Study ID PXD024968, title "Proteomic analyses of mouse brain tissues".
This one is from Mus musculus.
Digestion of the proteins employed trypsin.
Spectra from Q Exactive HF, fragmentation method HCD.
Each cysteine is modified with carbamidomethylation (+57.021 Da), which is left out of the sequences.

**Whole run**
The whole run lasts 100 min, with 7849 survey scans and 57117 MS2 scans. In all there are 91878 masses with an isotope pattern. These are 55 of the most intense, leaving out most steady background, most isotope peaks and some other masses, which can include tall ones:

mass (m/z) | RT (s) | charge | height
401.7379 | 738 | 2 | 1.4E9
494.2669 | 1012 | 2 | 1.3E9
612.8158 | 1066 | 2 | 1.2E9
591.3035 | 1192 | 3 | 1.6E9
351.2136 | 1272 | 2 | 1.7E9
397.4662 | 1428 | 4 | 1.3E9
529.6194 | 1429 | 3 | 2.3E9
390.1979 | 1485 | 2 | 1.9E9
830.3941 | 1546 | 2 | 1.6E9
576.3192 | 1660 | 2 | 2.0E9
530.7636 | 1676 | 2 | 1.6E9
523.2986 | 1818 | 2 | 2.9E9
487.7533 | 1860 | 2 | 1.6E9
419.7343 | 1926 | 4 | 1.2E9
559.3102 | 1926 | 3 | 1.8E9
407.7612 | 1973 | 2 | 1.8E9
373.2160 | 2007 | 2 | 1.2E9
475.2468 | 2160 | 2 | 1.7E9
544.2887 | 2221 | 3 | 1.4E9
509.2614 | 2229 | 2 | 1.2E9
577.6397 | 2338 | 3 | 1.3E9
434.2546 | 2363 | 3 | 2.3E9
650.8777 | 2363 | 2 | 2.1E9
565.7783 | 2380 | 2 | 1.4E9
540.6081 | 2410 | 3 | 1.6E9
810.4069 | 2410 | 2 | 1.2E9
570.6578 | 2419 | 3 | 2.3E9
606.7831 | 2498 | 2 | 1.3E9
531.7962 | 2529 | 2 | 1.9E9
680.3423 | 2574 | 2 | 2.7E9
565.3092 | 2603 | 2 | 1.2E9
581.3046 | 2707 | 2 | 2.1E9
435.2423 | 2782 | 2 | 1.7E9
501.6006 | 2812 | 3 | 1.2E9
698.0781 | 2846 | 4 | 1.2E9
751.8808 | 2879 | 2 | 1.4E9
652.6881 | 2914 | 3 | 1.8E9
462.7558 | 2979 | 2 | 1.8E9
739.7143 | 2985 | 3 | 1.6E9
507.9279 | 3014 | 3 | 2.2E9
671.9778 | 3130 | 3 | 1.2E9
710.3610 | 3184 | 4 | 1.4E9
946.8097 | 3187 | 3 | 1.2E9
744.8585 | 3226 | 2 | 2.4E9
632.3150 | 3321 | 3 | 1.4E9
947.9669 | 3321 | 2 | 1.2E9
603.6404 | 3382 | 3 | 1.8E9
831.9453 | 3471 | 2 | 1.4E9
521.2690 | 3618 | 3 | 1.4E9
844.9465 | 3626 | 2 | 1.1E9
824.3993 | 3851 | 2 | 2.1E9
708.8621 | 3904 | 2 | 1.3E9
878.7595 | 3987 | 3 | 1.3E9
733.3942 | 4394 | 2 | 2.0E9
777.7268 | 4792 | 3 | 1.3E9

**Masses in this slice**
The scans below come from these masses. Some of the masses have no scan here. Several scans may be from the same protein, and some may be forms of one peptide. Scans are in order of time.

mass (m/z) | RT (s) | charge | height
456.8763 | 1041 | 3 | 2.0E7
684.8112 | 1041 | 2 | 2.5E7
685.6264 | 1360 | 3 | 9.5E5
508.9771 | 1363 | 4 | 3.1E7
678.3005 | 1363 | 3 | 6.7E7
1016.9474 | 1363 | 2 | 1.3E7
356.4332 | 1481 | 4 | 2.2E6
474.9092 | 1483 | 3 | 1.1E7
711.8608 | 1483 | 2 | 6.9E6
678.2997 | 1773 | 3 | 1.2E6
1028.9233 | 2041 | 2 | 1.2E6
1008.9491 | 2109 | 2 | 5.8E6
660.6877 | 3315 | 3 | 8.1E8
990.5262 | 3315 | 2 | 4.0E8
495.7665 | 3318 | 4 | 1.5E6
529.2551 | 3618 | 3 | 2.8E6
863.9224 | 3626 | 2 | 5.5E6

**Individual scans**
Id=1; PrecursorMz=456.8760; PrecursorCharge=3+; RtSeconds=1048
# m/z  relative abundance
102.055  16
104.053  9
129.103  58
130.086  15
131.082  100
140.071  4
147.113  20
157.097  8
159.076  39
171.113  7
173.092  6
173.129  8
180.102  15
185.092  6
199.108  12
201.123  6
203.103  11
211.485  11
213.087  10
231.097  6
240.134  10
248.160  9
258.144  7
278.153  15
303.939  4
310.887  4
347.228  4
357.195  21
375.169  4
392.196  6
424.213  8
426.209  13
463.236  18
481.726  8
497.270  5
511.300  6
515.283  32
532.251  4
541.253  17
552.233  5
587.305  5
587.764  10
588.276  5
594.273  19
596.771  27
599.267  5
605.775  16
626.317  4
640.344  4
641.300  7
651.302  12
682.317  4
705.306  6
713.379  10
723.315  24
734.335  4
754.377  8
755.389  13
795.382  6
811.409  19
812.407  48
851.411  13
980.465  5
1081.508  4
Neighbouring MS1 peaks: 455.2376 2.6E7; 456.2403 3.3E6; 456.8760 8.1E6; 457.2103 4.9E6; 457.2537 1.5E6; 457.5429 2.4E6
Peptide matches:
#1 SAETEKEMANMK (99%)
From: Myosin-4 (Myh4, Q5SX39) (or a close relative)
Assignments: immonium E 102.055, immonium M 104.053, y1-H2O 129.103, y1-NH3 130.086, a2 131.082, y1 147.113, b2 159.076, int(ET-CO) 203.103, int(ET-H2O) 213.087, int(ET) 231.097, int(EK-H2O) 240.134, int(EK) 258.144, y2 278.153, y3-NH3 375.169, y3 392.196, y7++ 426.209, y4 463.236, y8-H2O++ 481.726, y9-H2O++ 532.251, y9++ 541.253, y5 594.273, y10-H2O++ 596.771, y10++ 605.775, y11++ 641.300, y6-H2O 705.306, y6 723.315, y7 851.411, y9 1081.508

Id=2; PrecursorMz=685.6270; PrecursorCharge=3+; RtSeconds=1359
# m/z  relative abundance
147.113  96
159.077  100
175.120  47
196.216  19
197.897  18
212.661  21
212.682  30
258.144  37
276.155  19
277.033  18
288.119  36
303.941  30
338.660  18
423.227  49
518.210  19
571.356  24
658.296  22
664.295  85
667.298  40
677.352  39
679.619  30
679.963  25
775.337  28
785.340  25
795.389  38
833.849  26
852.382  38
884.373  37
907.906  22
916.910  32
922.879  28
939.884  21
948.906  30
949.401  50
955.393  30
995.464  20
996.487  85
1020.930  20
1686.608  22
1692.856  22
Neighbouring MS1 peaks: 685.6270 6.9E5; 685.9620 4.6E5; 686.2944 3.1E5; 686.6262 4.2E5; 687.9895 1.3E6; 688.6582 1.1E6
Relative to scan 1, this peptide measures about 686.25 Da heavier. Recurring here: that scan's b2 and y1. Moved by the same mass, divided by the ion's charge: that scan's y9++ to 884.373 (y14++ here), y10++ to 948.906 (y15++ here).
Peptide matches:
#1 SAETEKEM[Oxidation]ANMKEDFEK with a sodium ion in place of a proton (+21.982 Da) (unlocalised) (60%)
#2 SAETEKEMANM[Oxidation]KEDFEK + a sodium ion in place of a proton (+21.982 Da) (site open) (30%)
The doubt is over which residue is modified.
From: Myosin-4 (Myh4, Q5SX39)
Assignments (top candidate): y1 147.113, b2 159.077, y2-H2O 258.144, y2 276.155, b3 288.119, y3 423.227, b5 518.210, prec-CH4SO+++ 664.295, y5 667.298, prec-H2O+++ 679.619, prec-NH3+++ 679.963, y6 795.389, y13++ 833.849, y14-CH4SO++ 852.382, y14++ 884.373, y15-H2O++ 939.884, y15++ 948.906, y15++ 13C 949.401

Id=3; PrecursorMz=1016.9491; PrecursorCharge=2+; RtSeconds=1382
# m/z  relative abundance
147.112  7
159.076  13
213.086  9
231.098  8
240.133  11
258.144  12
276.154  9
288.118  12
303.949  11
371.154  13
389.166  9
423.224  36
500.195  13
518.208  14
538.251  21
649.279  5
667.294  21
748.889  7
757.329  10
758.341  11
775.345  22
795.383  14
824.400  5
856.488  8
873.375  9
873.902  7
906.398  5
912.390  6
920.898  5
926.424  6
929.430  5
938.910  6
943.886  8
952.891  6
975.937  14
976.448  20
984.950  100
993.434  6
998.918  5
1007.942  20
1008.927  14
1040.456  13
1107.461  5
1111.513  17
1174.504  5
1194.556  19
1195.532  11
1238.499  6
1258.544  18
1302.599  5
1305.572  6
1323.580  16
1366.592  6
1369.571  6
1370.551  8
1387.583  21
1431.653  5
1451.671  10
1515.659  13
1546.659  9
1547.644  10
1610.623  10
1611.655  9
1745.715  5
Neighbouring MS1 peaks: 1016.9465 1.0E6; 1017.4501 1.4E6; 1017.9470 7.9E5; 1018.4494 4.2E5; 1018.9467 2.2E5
Relative to scan 1, this peptide measures about 664.28 Da heavier. The peaks in common include scan 1's b2 and y1. Shifted by that mass, divided by the ion's charge: that scan's y5 to 1258.544 (y10 here), y6 to 1387.583 (y11 here), y7 to 1515.659 (y12 here), y7++ to 758.341 (y12++ here), y9++ to 873.375 (y14++ here).
Peptide matches:
#1 SAETEKEM[Oxidation]ANMKEDFEK (99%)
From: Myosin-4 (Myh4, Q5SX39)
Assignments: y1 147.112, b2 159.076, int(ET-H2O) 213.086, int(ET) 231.098, y2-H2O 258.144, y2 276.154, b3 288.118, b4-H2O 371.154, b4 389.166, y3 423.224, b5-H2O 500.195, b5 518.208, y4 538.251, y5-H2O 649.279, y5 667.294, b7-H2O 757.329, y12++ 758.341, b7 775.345, y6 795.383, y14++ 873.375, y7 926.424, b16++ 943.886, prec-CH4SO++ 984.950, prec-H2O++ 1007.942, y8 1040.456, b10 1107.461, y9 1111.513, b11-CH4SO 1174.504, b11 1238.499, y10 1258.544, b12-CH4SO 1302.599, y11-CH4SO 1323.580, b12 1366.592, y11-H2O 1369.571, y11-NH3 1370.551, y11 1387.583, y12-CH4SO 1451.671, y12 1515.659, b14-CH4SO 1546.659

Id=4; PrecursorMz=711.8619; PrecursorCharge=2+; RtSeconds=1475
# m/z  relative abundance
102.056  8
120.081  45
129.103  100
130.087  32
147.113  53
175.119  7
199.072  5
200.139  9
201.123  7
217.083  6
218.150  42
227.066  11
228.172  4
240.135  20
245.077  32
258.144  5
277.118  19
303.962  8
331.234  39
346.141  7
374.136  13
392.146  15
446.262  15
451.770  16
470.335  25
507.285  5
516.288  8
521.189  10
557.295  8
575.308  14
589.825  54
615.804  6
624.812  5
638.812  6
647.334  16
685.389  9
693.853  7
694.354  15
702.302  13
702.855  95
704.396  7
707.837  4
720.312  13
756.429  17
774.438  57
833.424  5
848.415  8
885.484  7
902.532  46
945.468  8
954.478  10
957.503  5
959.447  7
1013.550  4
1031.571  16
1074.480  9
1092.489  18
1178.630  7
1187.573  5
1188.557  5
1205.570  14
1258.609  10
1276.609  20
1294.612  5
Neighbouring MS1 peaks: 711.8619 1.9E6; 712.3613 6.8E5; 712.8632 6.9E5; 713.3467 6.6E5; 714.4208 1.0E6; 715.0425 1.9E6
Peptide matches:
#1 EDFEKAKEDLAK (99%)
From: Myosin-4 (Myh4, Q5SX39)
Assignments: a1 102.056, immonium F 120.081, y1-H2O 129.103, y1-NH3 130.087, y1 147.113, y2-H2O 200.139, y2-NH3 201.123, a2 217.083, y2 218.150, b2-H2O 227.066, int(EK-H2O) 240.135, b2 245.077, int(EK) 258.144, int(FE) 277.118, y3 331.234, b3-H2O 374.136, b3 392.146, y4 446.262, y8++ 451.770, y9-H2O++ 507.285, y9++ 516.288, b4 521.189, y5-H2O 557.295, y5 575.308, y10++ 589.825, b11++ 638.812, y11++ 647.334, y6-H2O 685.389, prec-H2O++ 702.855, y7-H2O 756.429, y7 774.438, b7 848.415, y8 902.532, b8-H2O 959.447, y9 1031.571, b9-H2O 1074.480, b9 1092.489, b10 1205.570, b11 1276.609

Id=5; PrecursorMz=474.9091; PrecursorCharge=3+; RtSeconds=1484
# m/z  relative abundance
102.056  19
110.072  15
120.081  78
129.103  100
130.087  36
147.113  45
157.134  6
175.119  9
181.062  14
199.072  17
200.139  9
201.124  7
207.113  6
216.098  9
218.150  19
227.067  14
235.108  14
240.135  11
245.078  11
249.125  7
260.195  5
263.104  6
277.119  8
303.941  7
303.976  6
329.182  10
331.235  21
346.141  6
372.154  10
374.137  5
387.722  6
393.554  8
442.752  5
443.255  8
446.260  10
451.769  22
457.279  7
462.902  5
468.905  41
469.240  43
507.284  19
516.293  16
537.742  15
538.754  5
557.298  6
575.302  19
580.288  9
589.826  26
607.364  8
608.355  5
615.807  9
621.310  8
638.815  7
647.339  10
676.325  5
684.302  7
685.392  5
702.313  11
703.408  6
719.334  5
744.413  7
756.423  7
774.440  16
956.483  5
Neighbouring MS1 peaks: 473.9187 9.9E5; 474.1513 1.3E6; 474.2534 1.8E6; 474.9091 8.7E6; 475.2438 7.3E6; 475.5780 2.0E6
Same neutral mass as scan 4, in a different charge state and at about the same time. Shared peaks include that scan's y3, y4, y5, y7, y8++, y9++, y10++ and y11++.
Peptide matches:
#1 EDFEKAKEDLAK (99%)
From: Myosin-4 (Myh4, Q5SX39)
Assignments: a1 102.056, immonium F 120.081, y1-H2O 129.103, y1-NH3 130.087, y1 147.113, y2-H2O 200.139, y2-NH3 201.124, y2 218.150, b2-H2O 227.067, int(DF-CO) 235.108, b2 245.078, int(FE-CO) 249.125, int(DF) 263.104, int(FE) 277.119, int(EKA) 329.182, y3 331.235, b3-H2O 374.137, y7++ 387.722, y10+++ 393.554, y8-NH3++ 443.255, y4 446.260, y8++ 451.769, int(EKAK) 457.279, prec-H2O+++ 468.905, prec-NH3+++ 469.240, y9-H2O++ 507.284, y9++ 516.293, b9-H2O++ 537.742, y5-H2O 557.298, y5 575.302, y10++ 589.826, b11++ 638.815, y11++ 647.339, y6-H2O 685.392, b6-H2O 702.313, y6 703.408, y7-H2O 756.423, y7 774.440

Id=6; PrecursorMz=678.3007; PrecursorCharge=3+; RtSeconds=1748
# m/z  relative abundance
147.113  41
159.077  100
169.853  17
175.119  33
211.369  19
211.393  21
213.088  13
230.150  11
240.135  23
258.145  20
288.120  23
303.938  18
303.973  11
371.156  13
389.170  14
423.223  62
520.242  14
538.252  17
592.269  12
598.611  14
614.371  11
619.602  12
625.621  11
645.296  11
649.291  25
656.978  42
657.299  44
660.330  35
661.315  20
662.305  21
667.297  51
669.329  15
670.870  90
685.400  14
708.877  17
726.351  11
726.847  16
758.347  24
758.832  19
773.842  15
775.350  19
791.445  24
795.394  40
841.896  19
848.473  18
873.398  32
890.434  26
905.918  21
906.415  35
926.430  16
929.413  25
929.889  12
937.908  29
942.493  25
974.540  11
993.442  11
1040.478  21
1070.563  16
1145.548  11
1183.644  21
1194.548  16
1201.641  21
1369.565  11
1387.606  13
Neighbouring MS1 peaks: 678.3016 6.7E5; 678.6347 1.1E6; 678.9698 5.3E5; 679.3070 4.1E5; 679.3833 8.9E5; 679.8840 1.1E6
The same neutral mass as scan 3, in a different charge state, but 6 min later. Recurring here: that scan's y3, y4, y5, y6, y7, y8, y11 and y12++.
Peptide matches:
#1 SAETEKEM[Oxidation]ANMKEDFEK (99%)
From: Myosin-4 (Myh4, Q5SX39)
Assignments: y1 147.113, b2 159.077, y2-H2O 258.145, b3 288.120, b4-H2O 371.156, b4 389.170, y3 423.223, y4-H2O 520.242, y4 538.252, y5-H2O 649.291, y5 667.297, y12-CH4SO++ 726.351, y12-CH4SO++ 13C 726.847, y12++ 758.347, b7 775.350, y6 795.394, y14++ 873.398, y15-CH4SO++ 905.918, y15-CH4SO++ 13C 906.415, y7 926.430, y15-NH3++ 929.413, y15++ 937.908, y8 1040.478, y10-CH4SO 1194.548, y11-H2O 1369.565, y11 1387.606

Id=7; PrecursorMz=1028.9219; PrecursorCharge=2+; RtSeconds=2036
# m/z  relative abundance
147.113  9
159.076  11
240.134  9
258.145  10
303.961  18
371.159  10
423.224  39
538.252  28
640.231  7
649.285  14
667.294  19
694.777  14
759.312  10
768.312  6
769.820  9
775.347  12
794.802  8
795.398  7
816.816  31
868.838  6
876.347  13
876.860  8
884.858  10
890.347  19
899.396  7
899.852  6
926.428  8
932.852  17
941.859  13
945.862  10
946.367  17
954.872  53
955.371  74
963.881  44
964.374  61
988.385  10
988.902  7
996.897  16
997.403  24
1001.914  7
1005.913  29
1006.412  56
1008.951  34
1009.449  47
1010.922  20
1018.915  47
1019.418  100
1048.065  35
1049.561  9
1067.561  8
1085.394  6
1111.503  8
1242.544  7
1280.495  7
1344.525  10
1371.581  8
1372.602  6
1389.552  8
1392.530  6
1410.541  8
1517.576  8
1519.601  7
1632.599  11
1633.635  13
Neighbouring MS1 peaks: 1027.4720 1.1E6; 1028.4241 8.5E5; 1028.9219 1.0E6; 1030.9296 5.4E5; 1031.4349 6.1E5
Against scan 3, the neutral mass is about 23.95 Da heavier. Recurring here: scan 3's b2, y1, y3, y4, y5, y7 and y9.
Peptide matches:
#1 SAETEKEM[Oxidation]ANMKEDFEK plus an aluminium ion in place of three protons (+23.958 Da), site not determined (90%)
From: Myosin-4 (Myh4, Q5SX39)
Assignments: y1 147.113, b2 159.076, y2-H2O 258.145, b4-H2O 371.159, y3 423.224, y4 538.252, y5-H2O 649.285, y5 667.294, y14-NH3++ 876.860, y7 926.428, y9 1111.503, b13 1519.601

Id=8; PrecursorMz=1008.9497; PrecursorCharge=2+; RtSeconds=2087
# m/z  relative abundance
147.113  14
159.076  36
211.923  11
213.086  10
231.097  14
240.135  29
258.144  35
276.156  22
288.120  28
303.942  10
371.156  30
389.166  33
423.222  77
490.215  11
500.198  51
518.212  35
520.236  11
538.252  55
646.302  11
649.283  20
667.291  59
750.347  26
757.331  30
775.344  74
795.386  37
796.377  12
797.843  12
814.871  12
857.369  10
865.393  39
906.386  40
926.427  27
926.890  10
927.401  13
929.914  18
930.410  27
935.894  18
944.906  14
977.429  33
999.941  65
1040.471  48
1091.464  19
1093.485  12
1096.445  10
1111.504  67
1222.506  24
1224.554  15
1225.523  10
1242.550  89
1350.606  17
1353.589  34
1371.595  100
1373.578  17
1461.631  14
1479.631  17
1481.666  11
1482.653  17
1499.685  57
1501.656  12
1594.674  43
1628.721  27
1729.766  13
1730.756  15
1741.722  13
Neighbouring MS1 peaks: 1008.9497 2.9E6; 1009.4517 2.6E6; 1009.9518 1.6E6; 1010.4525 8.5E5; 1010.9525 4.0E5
Against scan 6, this peptide measures about 16.00 Da lighter. Recurring here: scan 6's b7, y1, y3, y4, y5, y6, y7 and y8. Moved by the same mass, divided by the ion's charge: that scan's y11 to 1371.595, y12++ to 750.347, y14++ to 865.393, y15++ to 929.914.
Peptide matches:
#1 SAETEKEMANMKEDFEK (99%)
From: Myosin-4 (Myh4, Q5SX39)
Assignments: y1 147.113, b2 159.076, int(ET-H2O) 213.086, int(ET) 231.097, y2-H2O 258.144, y2 276.156, b3 288.120, b4-H2O 371.156, b4 389.166, y3 423.222, a5 490.215, b5-H2O 500.198, b5 518.212, y4-H2O 520.236, y4 538.252, b6 646.302, y5-H2O 649.283, y5 667.291, y12++ 750.347, b7-H2O 757.331, b7 775.344, y6 795.386, b14++ 797.843, y13++ 814.871, y14++ 865.393, b8 906.386, y7 926.427, b16-H2O++ 926.890, y15++ 929.914, y15++ 13C 930.410, b16++ 935.894, b9 977.429, prec-H2O++ 999.941, y8 1040.471, b10 1091.464, y9-H2O 1093.485, y9 1111.504, b11 1222.506, y10-H2O 1224.554, y10-NH3 1225.523, y10 1242.550, b12 1350.606, y11-H2O 1353.589, y11 1371.595, b13-H2O 1461.631, b13 1479.631, y12-H2O 1481.666, y12-NH3 1482.653, y12 1499.685, b14 1594.674, y13 1628.721, y14 1729.766, y14 13C 1730.756, b15 1741.722

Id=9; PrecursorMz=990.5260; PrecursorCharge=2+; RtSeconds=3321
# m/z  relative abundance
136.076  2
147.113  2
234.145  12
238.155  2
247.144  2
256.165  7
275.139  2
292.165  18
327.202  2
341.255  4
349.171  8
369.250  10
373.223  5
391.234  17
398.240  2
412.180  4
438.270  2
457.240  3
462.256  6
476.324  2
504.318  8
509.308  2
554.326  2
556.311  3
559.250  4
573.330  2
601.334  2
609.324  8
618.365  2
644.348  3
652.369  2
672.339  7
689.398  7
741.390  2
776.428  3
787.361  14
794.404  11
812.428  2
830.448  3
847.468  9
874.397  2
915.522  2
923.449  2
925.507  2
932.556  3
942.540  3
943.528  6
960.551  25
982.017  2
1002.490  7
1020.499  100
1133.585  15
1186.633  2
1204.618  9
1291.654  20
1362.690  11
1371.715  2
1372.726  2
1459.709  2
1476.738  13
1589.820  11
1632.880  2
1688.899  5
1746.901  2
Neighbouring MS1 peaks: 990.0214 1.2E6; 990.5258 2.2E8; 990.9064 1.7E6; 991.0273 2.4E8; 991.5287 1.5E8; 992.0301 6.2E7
Peptide matches:
#1 YKVLNASAIPEGQFIDSK (99%)
From: Myosin-4 (Myh4, Q5SX39) (or a close relative)
Assignments: immonium Y 136.076, y1 147.113, y2 234.145, b2-NH3 275.139, b2 292.165, int(VLN) 327.202, int(KVL) 341.255, y3 349.171, b3-H2O 373.223, b3 391.234, int(VLNA) 398.240, int(PEGQ) 412.180, y4 462.256, a4 476.324, b4 504.318, int(PEGQF) 559.250, b5-NH3 601.334, y5 609.324, b5 618.365, int(PEGQFI) 672.339, b6 689.398, b7 776.428, y7 794.404, b8-NH3 830.448, b8 847.468, y8 923.449, a9 932.556, b9-H2O 942.540, b9-NH3 943.528, b9 960.551, prec-NH3++ 982.017, y9-H2O 1002.490, y9 1020.499, y10 1133.585, y11 1204.618, y12 1291.654, y13 1362.690, b13 1371.715, b13 13C 1372.726, y14-NH3 1459.709, y14 1476.738, y15 1589.820, y16 1688.899, b16 1746.901

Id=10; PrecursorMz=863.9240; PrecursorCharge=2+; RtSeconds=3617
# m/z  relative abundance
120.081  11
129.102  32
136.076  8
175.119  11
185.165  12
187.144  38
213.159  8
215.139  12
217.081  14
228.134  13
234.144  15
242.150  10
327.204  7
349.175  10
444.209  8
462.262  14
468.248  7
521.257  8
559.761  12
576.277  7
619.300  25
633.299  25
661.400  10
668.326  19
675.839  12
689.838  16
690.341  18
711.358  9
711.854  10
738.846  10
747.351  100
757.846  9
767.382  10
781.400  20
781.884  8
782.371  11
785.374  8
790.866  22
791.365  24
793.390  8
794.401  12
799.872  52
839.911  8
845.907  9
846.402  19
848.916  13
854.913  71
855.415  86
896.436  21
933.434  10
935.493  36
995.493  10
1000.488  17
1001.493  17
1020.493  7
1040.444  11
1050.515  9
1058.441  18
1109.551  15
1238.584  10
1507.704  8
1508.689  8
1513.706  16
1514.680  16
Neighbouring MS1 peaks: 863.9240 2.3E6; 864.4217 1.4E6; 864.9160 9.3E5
Peptide matches:
#1 VLNASAIPEGQFIDSK plus a potassium ion in place of a proton (+37.956 Da), site not determined (40%)
From: Myosin-4 (Myh4, Q5SX39) (or a close relative), if the peptide is right
Assignments: immonium F 120.081, y1-H2O 129.102, a2 185.165, b2 213.159, y2 234.144, b3 327.204, y3 349.175, y4 462.262, b5-NH3 468.248, y14++ 757.846, y7 794.401, prec-H2O++ 854.913, prec-NH3++ 855.415, b9 933.434, y9-H2O 1040.444, y9 1058.441, y14 1514.680

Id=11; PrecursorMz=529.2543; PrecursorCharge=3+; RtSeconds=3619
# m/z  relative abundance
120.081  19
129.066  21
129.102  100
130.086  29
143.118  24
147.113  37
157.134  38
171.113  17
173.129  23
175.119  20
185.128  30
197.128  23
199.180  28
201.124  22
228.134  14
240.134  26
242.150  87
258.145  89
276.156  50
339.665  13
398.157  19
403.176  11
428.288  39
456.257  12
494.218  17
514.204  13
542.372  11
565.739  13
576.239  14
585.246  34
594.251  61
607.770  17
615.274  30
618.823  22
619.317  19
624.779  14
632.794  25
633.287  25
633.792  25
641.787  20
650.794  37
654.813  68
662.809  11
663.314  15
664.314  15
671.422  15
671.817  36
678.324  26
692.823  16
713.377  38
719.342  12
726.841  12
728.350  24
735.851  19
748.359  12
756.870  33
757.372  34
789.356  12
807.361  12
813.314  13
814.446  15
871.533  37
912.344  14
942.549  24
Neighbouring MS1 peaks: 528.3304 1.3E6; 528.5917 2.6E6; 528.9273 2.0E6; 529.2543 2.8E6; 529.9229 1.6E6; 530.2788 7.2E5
Peptide matches:
#1 AGLLGTLEEMRDEK and an aluminium ion in place of three protons (+23.958 Da), position not fixed by the fragments (40%)
From: Myosin-4 (Myh4, Q5SX39), if the peptide is right
Assignments: b2 129.066, y1-H2O 129.102, y1-NH3 130.086, y1 147.113, b3 242.150, y2-H2O 258.145, y2 276.156, y5++ 339.665, int(MRD) 403.176, y5 678.324, y6-H2O 813.314

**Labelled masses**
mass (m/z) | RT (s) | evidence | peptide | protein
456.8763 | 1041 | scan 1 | SAETEKEMANMK | Myh4 (or a close relative)
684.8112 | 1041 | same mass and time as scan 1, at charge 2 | SAETEKEMANMK | Myh4 (or a close relative)
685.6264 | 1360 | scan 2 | SAETEKEM[Oxidation]ANMKEDFEK with a sodium ion in place of a proton (+21.982 Da); the site is not settled (site uncertain) | Myh4
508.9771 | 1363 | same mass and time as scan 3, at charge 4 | SAETEKEM[Oxidation]ANMKEDFEK | Myh4
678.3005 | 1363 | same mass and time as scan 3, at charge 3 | SAETEKEM[Oxidation]ANMKEDFEK | Myh4
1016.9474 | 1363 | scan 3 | SAETEKEM[Oxidation]ANMKEDFEK | Myh4
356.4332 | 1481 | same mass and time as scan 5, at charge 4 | EDFEKAKEDLAK | Myh4
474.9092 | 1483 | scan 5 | EDFEKAKEDLAK | Myh4
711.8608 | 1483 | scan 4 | EDFEKAKEDLAK | Myh4
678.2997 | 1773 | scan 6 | SAETEKEM[Oxidation]ANMKEDFEK | Myh4
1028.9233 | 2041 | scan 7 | SAETEKEM[Oxidation]ANMKEDFEK and an aluminium ion in place of three protons (+23.958 Da), position not fixed by the fragments | Myh4
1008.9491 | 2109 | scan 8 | SAETEKEMANMKEDFEK | Myh4
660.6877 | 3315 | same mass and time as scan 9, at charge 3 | YKVLNASAIPEGQFIDSK | Myh4 (or a close relative)
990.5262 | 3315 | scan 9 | YKVLNASAIPEGQFIDSK | Myh4 (or a close relative)
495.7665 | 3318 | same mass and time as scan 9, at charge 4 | YKVLNASAIPEGQFIDSK | Myh4 (or a close relative)
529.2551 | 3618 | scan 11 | AGLLGTLEEMRDEK + an aluminium ion in place of three protons (+23.958 Da) (site open) (only a guess) | Myh4, if the peptide is right
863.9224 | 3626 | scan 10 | VLNASAIPEGQFIDSK with a potassium ion in place of a proton (+37.956 Da); the site is not settled (only a guess) | Myh4 (or a close relative), if the peptide is right

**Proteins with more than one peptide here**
- Scans 1, 2, 3, 4, 5, 6, 7, 8 and 9: 4 peptides of Myosin-4 (Myh4, Q5SX39). These scans cover residues 726-743 and 846-869 of its 1939 residues. 2 of the peptides could also come from a close relative. Scans 10 and 11 may belong here too.